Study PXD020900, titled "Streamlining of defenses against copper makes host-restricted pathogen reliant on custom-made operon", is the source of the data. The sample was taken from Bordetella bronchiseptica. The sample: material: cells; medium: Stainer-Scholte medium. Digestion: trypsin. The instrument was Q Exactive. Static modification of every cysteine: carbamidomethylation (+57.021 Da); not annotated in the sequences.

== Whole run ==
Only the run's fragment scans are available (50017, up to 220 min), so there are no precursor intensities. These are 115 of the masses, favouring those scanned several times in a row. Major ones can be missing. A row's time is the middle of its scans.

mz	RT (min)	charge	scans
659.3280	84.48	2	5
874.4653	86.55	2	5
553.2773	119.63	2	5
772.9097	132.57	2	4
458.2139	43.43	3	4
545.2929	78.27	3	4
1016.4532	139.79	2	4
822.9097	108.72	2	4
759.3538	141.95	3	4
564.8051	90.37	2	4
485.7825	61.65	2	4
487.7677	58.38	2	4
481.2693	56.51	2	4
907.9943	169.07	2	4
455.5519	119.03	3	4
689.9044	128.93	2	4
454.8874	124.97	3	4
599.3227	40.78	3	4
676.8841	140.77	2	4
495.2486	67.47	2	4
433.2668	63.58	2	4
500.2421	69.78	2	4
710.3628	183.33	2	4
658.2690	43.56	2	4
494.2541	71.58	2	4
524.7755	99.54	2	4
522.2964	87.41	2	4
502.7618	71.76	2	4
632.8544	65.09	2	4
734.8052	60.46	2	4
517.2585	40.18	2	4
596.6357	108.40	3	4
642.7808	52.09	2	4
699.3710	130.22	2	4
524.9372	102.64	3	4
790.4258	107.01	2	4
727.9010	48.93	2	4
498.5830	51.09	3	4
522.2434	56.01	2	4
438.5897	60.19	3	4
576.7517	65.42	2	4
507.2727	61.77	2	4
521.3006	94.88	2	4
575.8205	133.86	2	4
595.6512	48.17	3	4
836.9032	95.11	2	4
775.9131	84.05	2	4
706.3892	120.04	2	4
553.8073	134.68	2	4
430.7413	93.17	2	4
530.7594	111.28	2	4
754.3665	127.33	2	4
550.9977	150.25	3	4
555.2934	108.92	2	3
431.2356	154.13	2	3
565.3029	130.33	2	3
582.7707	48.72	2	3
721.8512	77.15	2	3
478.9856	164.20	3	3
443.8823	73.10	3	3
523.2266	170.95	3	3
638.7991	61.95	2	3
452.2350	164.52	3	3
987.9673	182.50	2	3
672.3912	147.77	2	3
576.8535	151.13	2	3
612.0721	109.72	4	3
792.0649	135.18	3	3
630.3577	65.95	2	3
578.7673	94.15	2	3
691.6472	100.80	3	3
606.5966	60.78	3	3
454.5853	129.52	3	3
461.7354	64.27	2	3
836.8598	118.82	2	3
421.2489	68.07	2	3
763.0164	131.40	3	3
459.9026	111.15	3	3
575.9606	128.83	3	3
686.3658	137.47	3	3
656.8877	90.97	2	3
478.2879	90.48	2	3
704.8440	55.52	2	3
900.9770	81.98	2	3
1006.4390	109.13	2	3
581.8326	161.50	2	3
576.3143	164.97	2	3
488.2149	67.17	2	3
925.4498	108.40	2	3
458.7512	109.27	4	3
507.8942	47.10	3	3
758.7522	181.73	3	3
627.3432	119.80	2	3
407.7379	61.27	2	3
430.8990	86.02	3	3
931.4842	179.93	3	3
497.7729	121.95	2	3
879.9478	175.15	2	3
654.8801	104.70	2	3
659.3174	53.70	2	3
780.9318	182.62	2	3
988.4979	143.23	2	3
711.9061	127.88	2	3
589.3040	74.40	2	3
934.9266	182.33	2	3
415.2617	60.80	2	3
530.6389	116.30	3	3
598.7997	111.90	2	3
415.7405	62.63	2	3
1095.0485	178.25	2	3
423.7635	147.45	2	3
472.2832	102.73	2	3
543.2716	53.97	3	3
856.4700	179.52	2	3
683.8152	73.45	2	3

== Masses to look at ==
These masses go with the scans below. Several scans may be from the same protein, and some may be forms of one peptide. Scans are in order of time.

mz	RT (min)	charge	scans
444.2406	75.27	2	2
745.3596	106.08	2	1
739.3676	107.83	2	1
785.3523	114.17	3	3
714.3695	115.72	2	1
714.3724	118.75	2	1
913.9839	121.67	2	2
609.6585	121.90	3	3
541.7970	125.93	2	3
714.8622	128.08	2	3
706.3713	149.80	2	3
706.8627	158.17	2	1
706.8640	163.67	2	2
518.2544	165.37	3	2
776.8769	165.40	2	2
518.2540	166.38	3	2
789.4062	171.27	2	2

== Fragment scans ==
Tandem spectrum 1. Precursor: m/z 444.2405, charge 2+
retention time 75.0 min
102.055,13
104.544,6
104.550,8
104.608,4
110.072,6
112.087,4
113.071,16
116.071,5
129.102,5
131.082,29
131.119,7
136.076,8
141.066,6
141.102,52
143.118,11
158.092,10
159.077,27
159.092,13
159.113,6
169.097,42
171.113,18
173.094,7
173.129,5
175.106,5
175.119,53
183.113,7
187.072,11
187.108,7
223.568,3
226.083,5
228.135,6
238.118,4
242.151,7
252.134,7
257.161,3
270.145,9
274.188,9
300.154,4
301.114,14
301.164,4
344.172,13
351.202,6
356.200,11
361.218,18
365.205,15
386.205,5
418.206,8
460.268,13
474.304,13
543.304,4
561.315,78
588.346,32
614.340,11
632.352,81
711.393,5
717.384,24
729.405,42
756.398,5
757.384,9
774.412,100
Assignment: GTPATVWR
ID confidence: 0.99
From: 3-beta hydroxysteroid dehydrogenase/isomerase family protein (L490_4997, A0ABR4RFC8)
Peak identities:
632.352,y5
561.315,y4
175.119,y1
141.102,int. PA-CO
169.097,int. PA
729.405,y6
131.082,a2
159.077,b2
365.205,y6^2+
460.268,y3
344.172,y2-NH3
159.092,Imm-W
614.340,y5-H2O
356.200,y6-H2O^2+
158.092,y1-NH3
270.145,int. TPA
173.094,int. AT
252.134,int. TPA-H2O
228.135,a3
141.066,b2-H2O
711.393,y6-H2O
238.118,b3-H2O
112.087,Imm-R-NH3
543.304,y4-H2O
Likely co-fragmented peptide: IGENISVR (2+, m/z 444.25): b2 171.113, y2 274.188, b3 300.154, y3 361.218, y4 474.304, y5 588.346, y7 774.412

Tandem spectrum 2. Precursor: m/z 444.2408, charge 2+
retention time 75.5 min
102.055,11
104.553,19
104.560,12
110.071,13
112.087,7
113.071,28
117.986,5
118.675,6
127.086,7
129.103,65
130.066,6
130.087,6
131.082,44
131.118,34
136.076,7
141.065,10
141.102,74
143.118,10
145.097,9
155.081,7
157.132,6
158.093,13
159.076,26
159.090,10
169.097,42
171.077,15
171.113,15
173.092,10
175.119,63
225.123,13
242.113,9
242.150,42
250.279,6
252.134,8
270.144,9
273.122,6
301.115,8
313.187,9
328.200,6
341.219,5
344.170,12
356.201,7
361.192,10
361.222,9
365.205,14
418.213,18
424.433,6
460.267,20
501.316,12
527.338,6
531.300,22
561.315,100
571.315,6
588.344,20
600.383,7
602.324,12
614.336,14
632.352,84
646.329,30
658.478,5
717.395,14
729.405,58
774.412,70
The same precursor as scan 1. Shared peaks include scan 1's b2, y1, y3, y4, y5, y6 and y6^2+.
Assignment: GTPATVWR
ID confidence: 0.99
From: 3-beta hydroxysteroid dehydrogenase/isomerase family protein (L490_4997, A0ABR4RFC8)
Peak identities:
561.315,y4
632.352,y5
175.119,y1
729.405,y6
131.082,a2
159.076,b2
460.267,y3
365.205,y6^2+
614.336,y5-H2O
158.093,y1-NH3
344.170,y2-NH3
159.090,Imm-W
141.065,b2-H2O
270.144,int. TPA
252.134,int. TPA-H2O
112.087,Imm-R-NH3
356.201,y6-H2O^2+

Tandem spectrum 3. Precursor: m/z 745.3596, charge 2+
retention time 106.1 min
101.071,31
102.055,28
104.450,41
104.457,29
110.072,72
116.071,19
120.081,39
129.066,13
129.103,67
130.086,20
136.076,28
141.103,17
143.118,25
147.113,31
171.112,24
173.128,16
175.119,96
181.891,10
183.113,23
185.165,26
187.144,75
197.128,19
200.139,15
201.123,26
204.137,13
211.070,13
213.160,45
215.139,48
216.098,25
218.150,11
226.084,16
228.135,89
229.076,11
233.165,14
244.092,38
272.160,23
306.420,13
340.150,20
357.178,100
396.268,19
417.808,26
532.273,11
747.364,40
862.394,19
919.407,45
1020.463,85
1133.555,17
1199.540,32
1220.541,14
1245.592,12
Assignment: INEITGN(deam)NTELDR
ID confidence: 0.98
From: 3-beta hydroxysteroid dehydrogenase/isomerase family protein (L490_4997, A0ABR4RFC8)
Peak identities:
357.178,b3
175.119,y1
228.135,b2
1020.463,y9
919.407,y8
747.364,y6
102.055,Imm-E
272.160,int. ITG
340.150,b3-NH3
862.394,y7
1133.555,y10
200.139,a2
532.273,y4

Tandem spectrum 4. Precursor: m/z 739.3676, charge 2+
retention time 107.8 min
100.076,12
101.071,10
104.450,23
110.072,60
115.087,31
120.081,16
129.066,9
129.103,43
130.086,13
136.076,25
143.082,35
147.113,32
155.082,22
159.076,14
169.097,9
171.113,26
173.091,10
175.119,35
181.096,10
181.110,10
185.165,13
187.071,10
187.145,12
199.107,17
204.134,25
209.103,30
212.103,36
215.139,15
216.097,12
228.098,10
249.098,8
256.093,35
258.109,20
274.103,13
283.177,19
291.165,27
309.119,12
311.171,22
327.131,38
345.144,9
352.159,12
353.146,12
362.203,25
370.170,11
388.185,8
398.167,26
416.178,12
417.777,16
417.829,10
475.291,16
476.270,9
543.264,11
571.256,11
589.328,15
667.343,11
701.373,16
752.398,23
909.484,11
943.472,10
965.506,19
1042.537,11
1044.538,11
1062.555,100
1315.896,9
Assignment: AADGTPGGVYNIASGK
ID confidence: 0.99
From: 3-beta hydroxysteroid dehydrogenase/isomerase family protein (L490_4997, A0ABR4RFC8)
Peak identities:
1062.555,y11
129.103,y1-H2O
212.103,int. PGG
256.093,int. DGT-H2O
143.082,b2
147.113,y1
115.087,a2
291.165,y3
398.167,b5-H2O
136.076,Imm-Y
204.134,y2
362.203,y4
752.398,y7
311.171,int. PGGV
258.109,b3
965.506,y10
475.291,y5
589.328,y6
130.086,y1-NH3
274.103,int. DGT
216.097,int. ASG
416.178,b5
1044.538,y11-H2O
388.185,a5

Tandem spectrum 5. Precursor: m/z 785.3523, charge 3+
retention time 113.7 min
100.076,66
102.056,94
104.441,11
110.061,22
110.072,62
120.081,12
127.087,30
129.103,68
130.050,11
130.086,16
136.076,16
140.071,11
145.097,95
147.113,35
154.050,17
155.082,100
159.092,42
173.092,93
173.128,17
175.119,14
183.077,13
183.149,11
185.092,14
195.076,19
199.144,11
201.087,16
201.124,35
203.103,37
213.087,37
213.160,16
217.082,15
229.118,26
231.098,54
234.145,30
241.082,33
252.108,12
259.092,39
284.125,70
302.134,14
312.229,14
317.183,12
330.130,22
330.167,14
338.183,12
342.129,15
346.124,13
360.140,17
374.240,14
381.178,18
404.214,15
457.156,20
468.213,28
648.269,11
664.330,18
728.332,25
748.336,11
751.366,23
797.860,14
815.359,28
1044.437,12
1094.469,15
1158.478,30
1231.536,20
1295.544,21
Assignment: ATEETDIVSLHNNDSPYSM(ox)SK
ID confidence: 0.99
From: 3-beta hydroxysteroid dehydrogenase/isomerase family protein (L490_4997, A0ABR4RFC8)
Peak identities:
155.082,b2-H2O
145.097,a2
102.056,Imm-E
173.092,b2
284.125,b3-H2O
129.103,y1-H2O
110.072,Imm-H
231.098,int. TE
259.092,int. EE
213.087,int. TE-H2O
203.103,int. TE-CO
147.113,y1
201.124,int. SL
241.082,int. EE-H2O
1158.478,y10
234.145,y2
468.213,y4
815.359,y7
229.118,int. DI
728.332,y6
751.366,y7-CH4SO
1295.544,y11
1231.536,y11-CH4SO
664.330,y6-CH4SO
381.178,y3
360.140,int. TEE
173.128,int. SL-CO
213.160,int. IV
136.076,Imm-Y
130.086,y1-NH3
1094.469,y10-CH4SO
342.129,int. TEE-H2O
404.214,y4-CH4SO
217.082,int. TD
330.167,int. TDI
302.134,b3
185.092,int. SP
797.860,y14^2+
346.124,int. ETD
252.108,int. HN
317.183,y3-CH4SO
338.183,int. SLH
1044.437,y9
748.336,y13^2+
648.269,y11^2+

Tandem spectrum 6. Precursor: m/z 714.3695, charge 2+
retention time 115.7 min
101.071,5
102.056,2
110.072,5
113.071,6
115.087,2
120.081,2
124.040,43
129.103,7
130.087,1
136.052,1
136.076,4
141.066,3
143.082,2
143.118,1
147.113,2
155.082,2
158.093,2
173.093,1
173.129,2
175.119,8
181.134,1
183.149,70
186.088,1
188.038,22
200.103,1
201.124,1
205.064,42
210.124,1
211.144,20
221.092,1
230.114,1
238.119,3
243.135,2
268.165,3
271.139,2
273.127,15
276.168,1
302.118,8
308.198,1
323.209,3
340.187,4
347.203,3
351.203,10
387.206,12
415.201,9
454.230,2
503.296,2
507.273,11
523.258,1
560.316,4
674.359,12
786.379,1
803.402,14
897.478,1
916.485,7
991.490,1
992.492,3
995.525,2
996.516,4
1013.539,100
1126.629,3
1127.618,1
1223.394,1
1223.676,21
Assignment: GM(ox)PLPLENGGVATR
ID confidence: 0.99
From: 3-beta hydroxysteroid dehydrogenase/isomerase family protein (L490_4997, A0ABR4RFC8)
Peak identities:
1013.539,y10
183.149,int. PL-CO
205.064,b2
1223.676,y12
211.144,int. PL
803.402,y8
674.359,y7
387.206,a4
507.273,y10^2+
351.203,b4-CH4SO
415.201,b4
302.118,b3
175.119,y1
916.485,y9
340.187,int. PLE
996.516,y10-NH3
560.316,y6
1126.629,y11
141.066,b2-CH4SO
238.119,b3-CH4SO
347.203,y3
503.296,y5
995.525,y10-H2O
454.230,int. PLEN
102.056,Imm-E
158.093,y1-NH3
243.135,int. LE
155.082,int. AT-H2O
276.168,y2
786.379,y8-NH3
308.198,int. PLP
173.093,int. AT

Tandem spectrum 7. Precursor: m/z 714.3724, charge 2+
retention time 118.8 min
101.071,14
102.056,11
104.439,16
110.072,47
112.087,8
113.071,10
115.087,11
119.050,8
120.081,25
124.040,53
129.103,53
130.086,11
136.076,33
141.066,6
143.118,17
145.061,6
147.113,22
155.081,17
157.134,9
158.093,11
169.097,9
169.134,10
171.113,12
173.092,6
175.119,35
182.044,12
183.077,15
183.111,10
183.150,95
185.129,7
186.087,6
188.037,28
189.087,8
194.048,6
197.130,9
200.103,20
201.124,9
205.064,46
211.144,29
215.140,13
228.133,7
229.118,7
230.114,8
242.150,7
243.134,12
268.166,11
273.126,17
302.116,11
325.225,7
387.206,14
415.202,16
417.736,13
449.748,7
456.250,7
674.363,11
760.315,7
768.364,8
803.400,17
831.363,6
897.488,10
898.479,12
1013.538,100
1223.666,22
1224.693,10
Same precursor as scan 6, but 3 min later. Shared peaks include that scan's b2, b3, b4, y1, y7, y8, y10 and y12.
Assignment: GM(ox)PLPLENGGVATR
ID confidence: 0.90
From: 3-beta hydroxysteroid dehydrogenase/isomerase family protein (L490_4997, A0ABR4RFC8)
Peak identities:
1013.538,y10
205.064,b2
175.119,y1
1223.666,y12
803.400,y8
415.202,b4
387.206,a4
898.479,y9-H2O
302.116,b3
158.093,y1-NH3
102.056,Imm-E
674.363,y7
112.087,Imm-R-NH3
228.133,int. GVA
141.066,b2-CH4SO

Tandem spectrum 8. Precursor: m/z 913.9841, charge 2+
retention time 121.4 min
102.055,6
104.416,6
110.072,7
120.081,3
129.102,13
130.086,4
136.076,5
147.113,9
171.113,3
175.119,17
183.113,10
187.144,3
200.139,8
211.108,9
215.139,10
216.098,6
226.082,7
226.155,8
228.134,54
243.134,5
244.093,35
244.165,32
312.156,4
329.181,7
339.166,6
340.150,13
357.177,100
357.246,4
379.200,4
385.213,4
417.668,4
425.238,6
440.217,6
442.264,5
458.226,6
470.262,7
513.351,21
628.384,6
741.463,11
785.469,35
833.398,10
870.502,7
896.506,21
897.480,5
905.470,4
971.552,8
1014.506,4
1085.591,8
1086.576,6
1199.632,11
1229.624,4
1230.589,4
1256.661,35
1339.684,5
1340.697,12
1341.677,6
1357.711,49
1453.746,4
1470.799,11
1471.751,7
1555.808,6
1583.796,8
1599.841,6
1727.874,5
Against scan 3, this peptide measures about 337.25 Da heavier. Shared peaks include scan 3's b2 and b3. Shifted by that mass: scan 3's y7 to 1199.632 (y10 here), y8 to 1256.661 (y11 here), y9 to 1357.711 (y12 here), y10 to 1470.799 (y13 here).
Assignment: INEITGNNTELDRLPK
ID confidence: 0.99
From: 3-beta hydroxysteroid dehydrogenase/isomerase family protein (L490_4997, A0ABR4RFC8)
Peak identities:
357.177,b3
228.134,b2
1357.711,y12
1256.661,y11
244.093,int. NE
244.165,y2
513.351,y4
129.102,y1-H2O
340.150,b3-NH3
1340.697,y12-NH3
1470.799,y13
1199.632,y10
741.463,y6
215.139,int. IT
211.108,b2-NH3
147.113,y1
226.155,y2-H2O
971.552,y8
1583.796,b14
1085.591,y9
200.139,a2
226.082,int. NE-H2O
470.262,b4
329.181,a3
870.502,y7
628.384,y5
216.098,int. NT
458.226,int. NEIT
102.055,Imm-E
339.166,b3-H2O
1599.841,y14
1555.808,a14
1339.684,y12-H2O
442.264,a4
243.134,int. EI
1453.746,y13-NH3
130.086,y1-NH3
905.470,p-NH3^2+
357.246,y3
187.144,int. IT-CO

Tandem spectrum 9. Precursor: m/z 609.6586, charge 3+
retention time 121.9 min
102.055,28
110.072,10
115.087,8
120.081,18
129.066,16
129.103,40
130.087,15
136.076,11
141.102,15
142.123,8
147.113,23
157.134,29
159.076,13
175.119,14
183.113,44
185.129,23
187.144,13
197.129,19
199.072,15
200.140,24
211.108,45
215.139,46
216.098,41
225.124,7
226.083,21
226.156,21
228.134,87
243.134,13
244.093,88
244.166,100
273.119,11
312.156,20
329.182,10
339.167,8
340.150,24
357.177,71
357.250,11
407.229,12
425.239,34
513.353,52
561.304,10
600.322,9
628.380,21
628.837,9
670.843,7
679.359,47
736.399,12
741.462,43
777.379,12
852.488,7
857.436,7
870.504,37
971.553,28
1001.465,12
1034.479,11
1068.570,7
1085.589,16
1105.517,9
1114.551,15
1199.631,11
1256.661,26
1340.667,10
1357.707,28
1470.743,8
The same neutral mass as scan 8, at another charge. Shared peaks include that scan's y5, y6, y7, y8, y9, y10, y11 and y12.
Assignment: INEITGNNTELDRLPK
ID confidence: 0.99
From: 3-beta hydroxysteroid dehydrogenase/isomerase family protein (L490_4997, A0ABR4RFC8)
Peak identities:
244.166,y2
244.093,int. NE
228.134,b2
357.177,b3
513.353,y4
679.359,y12^2+
215.139,int. IT
211.108,b2-NH3
741.462,y6
216.098,int. NT
129.103,y1-H2O
870.504,y7
102.055,Imm-E
971.553,y8
1357.707,y12
1256.661,y11
200.140,a2
340.150,b3-NH3
147.113,y1
628.380,y5
226.156,y2-H2O
226.083,int. NE-H2O
197.129,int. IT-H2O
1085.589,y9
130.087,y1-NH3
243.134,int. EI
187.144,int. IT-CO
159.076,int. TG
273.119,int. TGN
1199.631,y10
357.250,y3
329.182,a3
1340.667,y12-NH3
628.837,y11^2+
600.322,y10^2+
339.167,b3-H2O
225.124,int. EI-H2O
1068.570,y9-NH3
852.488,y7-H2O
670.843,y12-NH3^2+
857.436,y15^2+

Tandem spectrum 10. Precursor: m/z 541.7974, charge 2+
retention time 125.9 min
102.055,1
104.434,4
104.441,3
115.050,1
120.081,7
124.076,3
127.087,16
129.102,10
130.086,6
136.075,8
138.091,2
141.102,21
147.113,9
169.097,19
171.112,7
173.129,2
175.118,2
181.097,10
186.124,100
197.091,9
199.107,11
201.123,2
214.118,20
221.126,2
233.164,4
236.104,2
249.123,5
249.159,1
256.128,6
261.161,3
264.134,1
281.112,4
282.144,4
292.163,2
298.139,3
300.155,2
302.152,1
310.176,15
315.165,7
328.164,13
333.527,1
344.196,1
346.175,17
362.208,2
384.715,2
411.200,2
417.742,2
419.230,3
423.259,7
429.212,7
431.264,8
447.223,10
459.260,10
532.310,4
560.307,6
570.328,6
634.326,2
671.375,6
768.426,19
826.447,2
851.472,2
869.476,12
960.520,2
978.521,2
Assignment: NVTPTFIYK
ID confidence: 0.99
From: 3-beta hydroxysteroid dehydrogenase/isomerase family protein (L490_4997, A0ABR4RFC8)
Peak identities:
186.124,a2
214.118,b2
768.426,y6
346.175,int. PTF
310.176,y2
328.164,int. PTF-H2O
869.476,y7
199.107,int. TP
459.260,int. PTFI
181.097,int. TP-H2O
129.102,y1-H2O
447.223,int. TPTF
147.113,y1
197.091,b2-NH3
136.075,Imm-Y
315.165,b3
120.081,Imm-F
423.259,y3
171.112,int. TP-CO
570.328,y4
671.375,y5
130.086,y1-NH3
249.123,int. TF
233.164,int. FI-CO
282.144,int. TPT-H2O
298.139,b3-NH3
261.161,int. FI
362.208,int. TFI
300.155,int. TPT
201.123,int. VT
173.129,int. VT-CO
851.472,y7-H2O
292.163,y2-H2O
221.126,int. TF-CO
384.715,y6^2+
344.196,int. TFI-H2O

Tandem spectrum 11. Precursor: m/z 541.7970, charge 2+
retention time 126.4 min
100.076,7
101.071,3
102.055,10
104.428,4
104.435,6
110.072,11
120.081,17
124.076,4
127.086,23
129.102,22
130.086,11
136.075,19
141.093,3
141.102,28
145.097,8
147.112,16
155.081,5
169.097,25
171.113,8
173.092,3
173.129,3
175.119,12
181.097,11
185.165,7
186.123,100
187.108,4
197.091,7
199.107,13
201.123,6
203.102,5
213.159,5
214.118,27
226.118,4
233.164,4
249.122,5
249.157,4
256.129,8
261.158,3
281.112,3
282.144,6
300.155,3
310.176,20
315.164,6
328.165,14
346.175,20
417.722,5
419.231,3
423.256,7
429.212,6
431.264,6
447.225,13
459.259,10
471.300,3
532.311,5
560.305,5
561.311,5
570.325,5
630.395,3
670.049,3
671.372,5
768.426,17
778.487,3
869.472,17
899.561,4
Same precursor as scan 10. Recurring here: that scan's b3, y1, y2, y3, y4, y5, y6 and y7.
Assignment: NVTPTFIYK
ID confidence: 0.99
From: 3-beta hydroxysteroid dehydrogenase/isomerase family protein (L490_4997, A0ABR4RFC8)
Peak identities:
186.123,a2
214.118,b2
129.102,y1-H2O
310.176,y2
346.175,int. PTF
136.075,Imm-Y
768.426,y6
120.081,Imm-F
869.472,y7
147.112,y1
328.165,int. PTF-H2O
447.225,int. TPTF
199.107,int. TP
130.086,y1-NH3
181.097,int. TP-H2O
459.259,int. PTFI
171.113,int. TP-CO
423.256,y3
197.091,b2-NH3
315.164,b3
282.144,int. TPT-H2O
201.123,int. VT
570.325,y4
671.372,y5
249.122,int. TF
233.164,int. FI-CO
173.129,int. VT-CO
261.158,int. FI
300.155,int. TPT

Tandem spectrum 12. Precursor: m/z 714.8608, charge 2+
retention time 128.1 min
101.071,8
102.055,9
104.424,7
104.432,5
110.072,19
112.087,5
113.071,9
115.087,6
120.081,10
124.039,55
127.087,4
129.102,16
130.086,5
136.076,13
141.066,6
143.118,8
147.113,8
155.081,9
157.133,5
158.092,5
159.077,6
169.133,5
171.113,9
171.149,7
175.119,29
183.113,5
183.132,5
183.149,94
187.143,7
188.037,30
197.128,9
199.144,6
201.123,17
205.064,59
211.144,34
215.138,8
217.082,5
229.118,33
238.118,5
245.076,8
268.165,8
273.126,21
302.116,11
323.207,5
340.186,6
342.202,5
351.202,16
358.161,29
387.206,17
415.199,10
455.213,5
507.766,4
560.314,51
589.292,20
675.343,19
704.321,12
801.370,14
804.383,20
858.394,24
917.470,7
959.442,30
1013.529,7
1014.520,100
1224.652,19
Against scan 7, the neutral mass is about 0.98 Da heavier. Shared peaks include that scan's b2, b3, b4 and y1. Shifted by that mass: that scan's y7 to 675.343, y8 to 804.383, y10 to 1014.520, y12 to 1224.652.
Assignment: GM(ox)PLPLEN(deam)GGVATR
ID confidence: 0.99
From: 3-beta hydroxysteroid dehydrogenase/isomerase family protein (L490_4997, A0ABR4RFC8)
Peak identities:
1014.520,y10
205.064,b2
560.314,y6
175.119,y1
358.161,int. LEN(deam)
804.383,y8
675.343,y7
1224.652,y12
387.206,a4
351.202,b4-CH4SO
302.116,b3
415.199,b4
102.055,Imm-E
917.470,y9
340.186,int. PLE
141.066,b2-CH4SO
158.092,y1-NH3
455.213,int. PLEN(deam)
112.087,Imm-R-NH3
238.118,b3-CH4SO
507.766,y10^2+

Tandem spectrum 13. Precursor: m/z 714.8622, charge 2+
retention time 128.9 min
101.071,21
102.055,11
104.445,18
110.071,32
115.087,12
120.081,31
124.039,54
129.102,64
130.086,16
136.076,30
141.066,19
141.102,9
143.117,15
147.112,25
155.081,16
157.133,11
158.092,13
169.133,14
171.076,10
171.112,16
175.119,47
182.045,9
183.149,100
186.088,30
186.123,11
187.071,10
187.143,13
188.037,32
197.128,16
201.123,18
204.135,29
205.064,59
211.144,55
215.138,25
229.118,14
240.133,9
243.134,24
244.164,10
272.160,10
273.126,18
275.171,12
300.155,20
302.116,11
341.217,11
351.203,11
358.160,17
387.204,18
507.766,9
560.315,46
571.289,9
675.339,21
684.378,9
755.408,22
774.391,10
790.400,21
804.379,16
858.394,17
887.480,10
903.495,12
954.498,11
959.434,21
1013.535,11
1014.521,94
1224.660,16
The same precursor as scan 12. The peaks in common include scan 12's b3, y1, y6, y7, y8, y10, y10^2+ and y12.
Assignment: GM(ox)PLPLEN(deam)GGVATR
ID confidence: 0.99
From: 3-beta hydroxysteroid dehydrogenase/isomerase family protein (L490_4997, A0ABR4RFC8)
Peak identities:
1014.521,y10
205.064,b2
175.119,y1
560.315,y6
675.339,y7
141.066,b2-CH4SO
358.160,int. LEN(deam)
1224.660,y12
804.379,y8
158.092,y1-NH3
102.055,Imm-E
351.203,b4-CH4SO
302.116,b3
272.160,int. VAT
507.766,y10^2+

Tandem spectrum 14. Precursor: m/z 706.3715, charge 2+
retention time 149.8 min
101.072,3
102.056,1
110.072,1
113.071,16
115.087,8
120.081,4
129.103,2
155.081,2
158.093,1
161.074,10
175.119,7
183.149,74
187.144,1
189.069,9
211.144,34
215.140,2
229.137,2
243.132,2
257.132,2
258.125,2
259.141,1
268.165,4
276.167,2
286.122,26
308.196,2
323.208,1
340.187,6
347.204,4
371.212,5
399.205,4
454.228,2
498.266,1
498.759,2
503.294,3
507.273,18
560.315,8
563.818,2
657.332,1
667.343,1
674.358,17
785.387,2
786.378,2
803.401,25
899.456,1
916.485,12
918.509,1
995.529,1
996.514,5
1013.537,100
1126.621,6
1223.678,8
Compared with scan 6, this peptide measures about 16.00 Da lighter. The peaks in common include scan 6's y6, y7, y8, y9, y10, y10^2+, y11 and y12. Shifted by that mass: that scan's b2 to 189.069, b3 to 286.122, b4 to 399.205.
Assignment: GMPLPLENGGVATR
ID confidence: 0.99
From: 3-beta hydroxysteroid dehydrogenase/isomerase family protein (L490_4997, A0ABR4RFC8)
Peak identities:
1013.537,y10
183.149,int. PL-CO
211.144,int. PL
286.122,b3
803.401,y8
507.273,y10^2+
674.358,y7
916.485,y9
161.074,a2
189.069,b2
560.315,y6
1223.678,y12
175.119,y1
340.187,int. PLE
1126.621,y11
371.212,a4
996.514,y10-NH3
347.204,y3
399.205,b4
503.294,y5
786.378,y8-NH3
454.228,int. PLEN
276.167,y2
258.125,a3
215.140,int. LE-CO
785.387,y8-H2O
308.196,int. PLP
243.132,int. LE
563.818,y11^2+
498.759,y10-NH3^2+
995.529,y10-H2O
158.093,y1-NH3
657.332,y7-NH3
102.056,Imm-E
899.456,y9-NH3
259.141,y2-NH3
498.266,y10-H2O^2+

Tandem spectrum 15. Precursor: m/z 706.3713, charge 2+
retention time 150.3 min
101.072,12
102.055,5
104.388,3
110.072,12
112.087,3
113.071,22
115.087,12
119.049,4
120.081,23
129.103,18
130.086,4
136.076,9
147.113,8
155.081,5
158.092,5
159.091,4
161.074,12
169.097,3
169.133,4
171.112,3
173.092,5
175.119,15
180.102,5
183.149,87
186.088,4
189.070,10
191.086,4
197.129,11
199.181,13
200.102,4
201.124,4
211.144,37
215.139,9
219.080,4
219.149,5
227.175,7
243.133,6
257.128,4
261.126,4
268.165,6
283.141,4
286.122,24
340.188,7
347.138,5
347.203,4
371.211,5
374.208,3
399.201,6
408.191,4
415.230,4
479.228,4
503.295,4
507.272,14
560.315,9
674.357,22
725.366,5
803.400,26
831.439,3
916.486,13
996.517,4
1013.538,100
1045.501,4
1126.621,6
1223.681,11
The same precursor as scan 14. The peaks in common include scan 14's y6, y7, y8, y9, y10, y10^2+, y11 and y12.
Assignment: GMPLPLENGGVATR
ID confidence: 0.99
From: 3-beta hydroxysteroid dehydrogenase/isomerase family protein (L490_4997, A0ABR4RFC8)
Peak identities:
1013.538,y10
183.149,int. PL-CO
211.144,int. PL
803.400,y8
286.122,b3
674.357,y7
175.119,y1
507.272,y10^2+
916.486,y9
161.074,a2
1223.681,y12
189.070,b2
560.315,y6
215.139,int. LE-CO
340.188,int. PLE
243.133,int. LE
1126.621,y11
102.055,Imm-E
155.081,int. AT-H2O
173.092,int. AT
158.092,y1-NH3
503.295,y5
996.517,y10-NH3
347.203,y3
112.087,Imm-R-NH3
171.112,int. VA

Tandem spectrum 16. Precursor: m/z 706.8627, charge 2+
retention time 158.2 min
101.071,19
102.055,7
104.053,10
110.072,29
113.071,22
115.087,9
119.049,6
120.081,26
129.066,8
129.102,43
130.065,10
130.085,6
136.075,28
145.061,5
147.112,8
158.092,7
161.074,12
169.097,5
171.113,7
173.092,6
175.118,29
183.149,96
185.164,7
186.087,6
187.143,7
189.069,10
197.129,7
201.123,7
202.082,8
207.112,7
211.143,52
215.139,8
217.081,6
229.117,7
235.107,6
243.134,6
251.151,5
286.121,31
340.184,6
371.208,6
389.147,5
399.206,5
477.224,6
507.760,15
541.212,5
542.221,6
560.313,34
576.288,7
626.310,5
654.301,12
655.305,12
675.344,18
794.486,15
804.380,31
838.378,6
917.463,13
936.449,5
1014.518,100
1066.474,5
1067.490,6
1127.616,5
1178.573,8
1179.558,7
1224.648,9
Relative to scan 14, the neutral mass is about 0.98 Da heavier. The peaks in common include that scan's b2, b3, b4, y1 and y6. Moved by the same mass, divided by the ion's charge: that scan's y7 to 675.344, y8 to 804.380, y9 to 917.463, y10 to 1014.518, y10^2+ to 507.760.
Assignment: GMPLPLEN(deam)GGVATR
ID confidence: 0.99
From: 3-beta hydroxysteroid dehydrogenase/isomerase family protein (L490_4997, A0ABR4RFC8)
Peak identities:
1014.518,y10
560.313,y6
286.121,b3
804.380,y8
175.118,y1
675.344,y7
507.760,y10^2+
917.463,y9
161.074,a2
104.053,Imm-M
189.069,b2
1224.648,y12
102.055,Imm-E
158.092,y1-NH3
371.208,a4
340.184,int. PLE
399.206,b4
1127.616,y11

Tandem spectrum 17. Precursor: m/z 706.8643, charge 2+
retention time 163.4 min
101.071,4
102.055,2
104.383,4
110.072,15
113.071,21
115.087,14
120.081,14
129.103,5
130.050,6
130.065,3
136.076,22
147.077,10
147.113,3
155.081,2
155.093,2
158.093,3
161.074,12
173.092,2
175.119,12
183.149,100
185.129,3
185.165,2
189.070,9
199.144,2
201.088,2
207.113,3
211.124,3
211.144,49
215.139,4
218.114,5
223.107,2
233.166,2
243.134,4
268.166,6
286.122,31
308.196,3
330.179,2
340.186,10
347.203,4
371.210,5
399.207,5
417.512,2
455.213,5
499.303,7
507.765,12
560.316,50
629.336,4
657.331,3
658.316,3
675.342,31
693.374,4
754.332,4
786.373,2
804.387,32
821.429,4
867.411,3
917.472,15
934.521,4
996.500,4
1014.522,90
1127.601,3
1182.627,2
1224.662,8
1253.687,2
Same precursor as scan 16, but 5 min later. Shared peaks include scan 16's y6, y7, y8, y9, y10, y10^2+, y11 and y12.
Assignment: GMPLPLEN(deam)GGVATR
ID confidence: 0.99
From: 3-beta hydroxysteroid dehydrogenase/isomerase family protein (L490_4997, A0ABR4RFC8)
Peak identities:
183.149,int. PL-CO
1014.522,y10
560.316,y6
211.144,int. PL
804.387,y8
286.122,b3
675.342,y7
917.472,y9
507.765,y10^2+
161.074,a2
175.119,y1
340.186,int. PLE
189.070,b2
1224.662,y12
371.210,a4
399.207,b4
455.213,int. PLEN(deam)
243.134,int. LE
215.139,int. LE-CO
347.203,y3
308.196,int. PLP
1127.601,y11
657.331,y7-H2O
658.316,y7-NH3
158.093,y1-NH3
155.081,int. AT-H2O
786.373,y8-H2O
102.055,Imm-E
173.092,int. AT
330.179,y3-NH3

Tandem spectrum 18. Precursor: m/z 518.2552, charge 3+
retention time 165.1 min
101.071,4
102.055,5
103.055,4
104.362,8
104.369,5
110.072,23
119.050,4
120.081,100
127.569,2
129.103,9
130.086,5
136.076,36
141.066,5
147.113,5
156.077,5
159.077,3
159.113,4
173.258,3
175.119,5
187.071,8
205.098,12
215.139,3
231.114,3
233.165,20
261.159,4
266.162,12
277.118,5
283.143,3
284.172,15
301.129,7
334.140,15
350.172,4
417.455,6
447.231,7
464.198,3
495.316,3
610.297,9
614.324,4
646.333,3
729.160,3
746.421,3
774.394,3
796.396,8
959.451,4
Assignment: IFGEFYSVYYHK
ID confidence: 0.99
From: 3-beta hydroxysteroid dehydrogenase/isomerase family protein (L490_4997, A0ABR4RFC8)
Peak identities:
120.081,Imm-F
136.076,Imm-Y
110.072,Imm-H
233.165,a2
334.140,int. FGE
284.172,y2
205.098,int. FG
266.162,y2-H2O
610.297,y4
129.103,y1-H2O
796.396,y6
187.071,int. GE
301.129,int. YH
147.113,y1
102.055,Imm-E
130.086,y1-NH3
277.118,int. EF
959.451,y7
261.159,b2
350.172,int. YSV
159.077,int. GE-CO

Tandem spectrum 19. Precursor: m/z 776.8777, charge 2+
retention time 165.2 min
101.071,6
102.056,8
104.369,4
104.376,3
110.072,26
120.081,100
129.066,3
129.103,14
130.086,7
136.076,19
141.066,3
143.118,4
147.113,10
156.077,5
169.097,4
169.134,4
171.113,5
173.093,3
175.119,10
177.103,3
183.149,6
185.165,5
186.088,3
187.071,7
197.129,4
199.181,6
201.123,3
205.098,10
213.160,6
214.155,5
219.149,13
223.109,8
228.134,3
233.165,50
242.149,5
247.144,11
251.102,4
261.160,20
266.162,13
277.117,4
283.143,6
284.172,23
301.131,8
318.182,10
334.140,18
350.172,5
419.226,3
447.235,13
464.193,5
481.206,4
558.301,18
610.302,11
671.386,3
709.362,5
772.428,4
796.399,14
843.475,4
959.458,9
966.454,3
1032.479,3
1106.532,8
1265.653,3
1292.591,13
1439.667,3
The same neutral mass as scan 18, in a different charge state and at about the same time. Shared peaks include scan 18's b2, y1, y2, y4, y6 and y7.
Assignment: IFGEFYSVYYHK
ID confidence: 0.99
From: 3-beta hydroxysteroid dehydrogenase/isomerase family protein (L490_4997, A0ABR4RFC8)
Peak identities:
120.081,Imm-F
233.165,a2
110.072,Imm-H
284.172,y2
261.160,b2
136.076,Imm-Y
334.140,int. FGE
796.399,y6
129.103,y1-H2O
447.235,y3
266.162,y2-H2O
1292.591,y10
610.302,y4
147.113,y1
205.098,int. FG
318.182,b3
959.458,y7
301.131,int. YH
223.109,int. YS-CO
1106.532,b9
102.056,Imm-E
130.086,y1-NH3
187.071,int. GE
464.193,int. YYH
709.362,y5
350.172,int. YSV
251.102,int. YS
277.117,int. EF
481.206,int. FGEF
1439.667,y11
177.103,int. FG-CO

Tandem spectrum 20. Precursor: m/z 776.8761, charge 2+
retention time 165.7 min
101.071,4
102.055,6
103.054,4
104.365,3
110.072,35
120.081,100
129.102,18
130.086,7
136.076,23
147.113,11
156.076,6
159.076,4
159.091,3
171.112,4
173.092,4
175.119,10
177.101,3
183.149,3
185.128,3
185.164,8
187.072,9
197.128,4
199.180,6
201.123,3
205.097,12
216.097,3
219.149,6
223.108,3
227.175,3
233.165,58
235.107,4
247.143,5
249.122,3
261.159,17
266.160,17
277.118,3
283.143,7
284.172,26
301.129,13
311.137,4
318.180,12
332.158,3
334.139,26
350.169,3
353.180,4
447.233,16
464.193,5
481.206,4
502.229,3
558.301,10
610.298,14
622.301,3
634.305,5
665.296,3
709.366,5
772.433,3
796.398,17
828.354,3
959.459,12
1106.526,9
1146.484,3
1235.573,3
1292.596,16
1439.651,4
Same precursor as scan 19. Recurring here: that scan's y2, y3, y4, y5, y6, y7, y10 and y11.
Assignment: IFGEFYSVYYHK
ID confidence: 0.99
From: 3-beta hydroxysteroid dehydrogenase/isomerase family protein (L490_4997, A0ABR4RFC8)
Peak identities:
120.081,Imm-F
233.165,a2
110.072,Imm-H
284.172,y2
334.139,int. FGE
136.076,Imm-Y
129.102,y1-H2O
796.398,y6
266.160,y2-H2O
261.159,b2
1292.596,y10
447.233,y3
610.298,y4
301.129,int. YH
959.459,y7
205.097,int. FG
318.180,b3
147.113,y1
187.072,int. GE
1106.526,b9
283.143,int. FY-CO
130.086,y1-NH3
102.055,Imm-E
709.366,y5
464.193,int. YYH
1439.651,y11
311.137,int. FY
481.206,int. FGEF
159.076,int. GE-CO
1235.573,y9
177.101,int. FG-CO
277.118,int. EF
350.169,int. YSV
249.122,int. EF-CO
332.158,int. YSV-H2O

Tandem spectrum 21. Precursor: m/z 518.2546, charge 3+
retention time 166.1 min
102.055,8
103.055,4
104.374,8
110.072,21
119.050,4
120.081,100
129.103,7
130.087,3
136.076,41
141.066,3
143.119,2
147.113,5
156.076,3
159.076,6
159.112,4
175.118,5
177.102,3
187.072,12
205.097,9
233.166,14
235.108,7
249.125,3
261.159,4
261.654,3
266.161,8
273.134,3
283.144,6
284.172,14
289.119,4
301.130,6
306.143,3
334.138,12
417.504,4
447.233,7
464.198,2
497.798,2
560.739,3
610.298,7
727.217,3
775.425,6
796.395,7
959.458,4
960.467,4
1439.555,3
Same neutral mass as scan 19, in a different charge state. The peaks in common include that scan's b2, y1, y2, y4, y6 and y7.
Assignment: IFGEFYSVYYHK
ID confidence: 0.99
From: 3-beta hydroxysteroid dehydrogenase/isomerase family protein (L490_4997, A0ABR4RFC8)
Peak identities:
120.081,Imm-F
136.076,Imm-Y
110.072,Imm-H
233.166,a2
284.172,y2
187.072,int. GE
334.138,int. FGE
205.097,int. FG
102.055,Imm-E
266.161,y2-H2O
129.103,y1-H2O
447.233,b4
610.298,y4
796.395,y6
159.076,int. GE-CO
301.130,int. YH
147.113,y1
960.467,y7 isotope
261.159,b2
959.458,y7
130.087,y1-NH3
273.134,int. YH-CO
177.102,int. FG-CO

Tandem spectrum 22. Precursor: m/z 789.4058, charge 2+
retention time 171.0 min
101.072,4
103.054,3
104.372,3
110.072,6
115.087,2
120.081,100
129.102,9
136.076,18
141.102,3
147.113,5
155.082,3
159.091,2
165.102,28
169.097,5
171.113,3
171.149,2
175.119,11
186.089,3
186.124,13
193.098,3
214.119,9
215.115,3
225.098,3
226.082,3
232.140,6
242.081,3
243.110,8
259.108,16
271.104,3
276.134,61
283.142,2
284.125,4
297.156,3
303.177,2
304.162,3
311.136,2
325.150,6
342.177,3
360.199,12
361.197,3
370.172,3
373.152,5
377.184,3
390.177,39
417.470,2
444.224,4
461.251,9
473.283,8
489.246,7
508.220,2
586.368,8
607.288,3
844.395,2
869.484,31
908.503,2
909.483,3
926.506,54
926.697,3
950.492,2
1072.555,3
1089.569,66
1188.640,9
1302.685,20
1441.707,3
Assignment: FQNVYGPGEILGAGR
ID confidence: 0.99
From: 3-beta hydroxysteroid dehydrogenase/isomerase family protein (L490_4997, A0ABR4RFC8)
Peak identities:
120.081,Imm-F
1089.569,y11
276.134,b2
926.506,y10
390.177,b3
869.484,y9
1302.685,y13
136.076,Imm-Y
259.108,b2-NH3
186.124,int. NV-CO
360.199,y4
175.119,y1
214.119,int. NV
461.251,a4
1188.640,y12
243.110,int. QN
586.368,y6
473.283,y5
489.246,b4
232.140,y2
373.152,b3-NH3
101.072,Imm-Q
284.125,int. PGE
377.184,int. NVY
342.177,int. QNV
186.089,int. GAG
155.082,int. GP
909.483,y10-NH3
171.113,int. LG
215.115,y2-NH3
303.177,y3
908.503,y10-H2O

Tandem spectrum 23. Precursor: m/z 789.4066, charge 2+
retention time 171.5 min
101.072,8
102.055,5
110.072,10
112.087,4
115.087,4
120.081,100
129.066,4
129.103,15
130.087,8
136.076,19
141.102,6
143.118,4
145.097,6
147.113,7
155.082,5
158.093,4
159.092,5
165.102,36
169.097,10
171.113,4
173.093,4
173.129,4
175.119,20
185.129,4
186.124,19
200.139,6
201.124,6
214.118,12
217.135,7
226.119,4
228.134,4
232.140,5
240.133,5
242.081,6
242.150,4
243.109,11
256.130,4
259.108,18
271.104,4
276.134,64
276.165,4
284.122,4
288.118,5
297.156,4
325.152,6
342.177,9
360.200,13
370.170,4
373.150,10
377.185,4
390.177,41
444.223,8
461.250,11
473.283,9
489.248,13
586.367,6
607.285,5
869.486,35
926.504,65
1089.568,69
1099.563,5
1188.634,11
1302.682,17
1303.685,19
The same precursor as scan 22. Shared peaks include that scan's y4, y5, y6, y9, y10, y11, y12 and y13.
Assignment: FQNVYGPGEILGAGR
ID confidence: 0.99
From: 3-beta hydroxysteroid dehydrogenase/isomerase family protein (L490_4997, A0ABR4RFC8)
Peak identities:
120.081,Imm-F
1089.568,y11
926.504,y10
276.134,b2
390.177,b3
869.486,y9
175.119,y1
1303.685,y13 isotope
186.124,int. NV-CO
136.076,Imm-Y
259.108,b2-NH3
1302.682,y13
360.200,y4
489.248,b4
214.118,int. NV
243.109,int. QN
461.250,a4
1188.634,y12
373.150,b3-NH3
473.283,y5
342.177,int. QNV
101.072,Imm-Q
586.367,y6
232.140,y2
102.055,Imm-E
155.082,int. GP
158.093,y1-NH3
143.118,int. LG-CO
377.185,int. NVY
171.113,int. LG
129.066,int. GA
112.087,Imm-R-NH3
284.122,int. PGE
242.150,int. LGA

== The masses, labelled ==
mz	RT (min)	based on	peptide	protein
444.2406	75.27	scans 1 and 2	GTPATVWR	3-beta hydroxysteroid dehydrogenase/isomerase family protein (A0ABR4RFC8)
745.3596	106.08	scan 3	INEITGN(deam)NTELDR	3-beta hydroxysteroid dehydrogenase/isomerase family protein (A0ABR4RFC8)
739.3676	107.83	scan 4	AADGTPGGVYNIASGK	3-beta hydroxysteroid dehydrogenase/isomerase family protein (A0ABR4RFC8)
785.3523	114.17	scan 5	ATEETDIVSLHNNDSPYSM(ox)SK	3-beta hydroxysteroid dehydrogenase/isomerase family protein (A0ABR4RFC8)
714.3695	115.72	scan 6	GM(ox)PLPLENGGVATR	3-beta hydroxysteroid dehydrogenase/isomerase family protein (A0ABR4RFC8)
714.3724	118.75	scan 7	GM(ox)PLPLENGGVATR	3-beta hydroxysteroid dehydrogenase/isomerase family protein (A0ABR4RFC8)
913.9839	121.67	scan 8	INEITGNNTELDRLPK	3-beta hydroxysteroid dehydrogenase/isomerase family protein (A0ABR4RFC8)
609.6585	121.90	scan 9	INEITGNNTELDRLPK	3-beta hydroxysteroid dehydrogenase/isomerase family protein (A0ABR4RFC8)
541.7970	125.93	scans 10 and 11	NVTPTFIYK	3-beta hydroxysteroid dehydrogenase/isomerase family protein (A0ABR4RFC8)
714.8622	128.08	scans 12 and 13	GM(ox)PLPLEN(deam)GGVATR	3-beta hydroxysteroid dehydrogenase/isomerase family protein (A0ABR4RFC8)
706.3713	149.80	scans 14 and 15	GMPLPLENGGVATR	3-beta hydroxysteroid dehydrogenase/isomerase family protein (A0ABR4RFC8)
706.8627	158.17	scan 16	GMPLPLEN(deam)GGVATR	3-beta hydroxysteroid dehydrogenase/isomerase family protein (A0ABR4RFC8)
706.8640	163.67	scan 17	GMPLPLEN(deam)GGVATR	3-beta hydroxysteroid dehydrogenase/isomerase family protein (A0ABR4RFC8)
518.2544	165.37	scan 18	IFGEFYSVYYHK	3-beta hydroxysteroid dehydrogenase/isomerase family protein (A0ABR4RFC8)
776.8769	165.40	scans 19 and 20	IFGEFYSVYYHK	3-beta hydroxysteroid dehydrogenase/isomerase family protein (A0ABR4RFC8)
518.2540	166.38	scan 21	IFGEFYSVYYHK	3-beta hydroxysteroid dehydrogenase/isomerase family protein (A0ABR4RFC8)
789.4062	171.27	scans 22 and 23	FQNVYGPGEILGAGR	3-beta hydroxysteroid dehydrogenase/isomerase family protein (A0ABR4RFC8)

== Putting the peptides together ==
- Scans 1, 2, 3, 4, 5, 6, 7, 8, 9, 10, 11, 12, 13, 14, 15, 16, 17, 18, 19, 20, 21, 22 and 23: 9 peptides of 3-beta hydroxysteroid dehydrogenase/isomerase family protein (L490_4997, A0ABR4RFC8). These scans cover residues 141-173, 184-198, 201-217, 221-234, 250-265 and 276-291 of its 353 residues.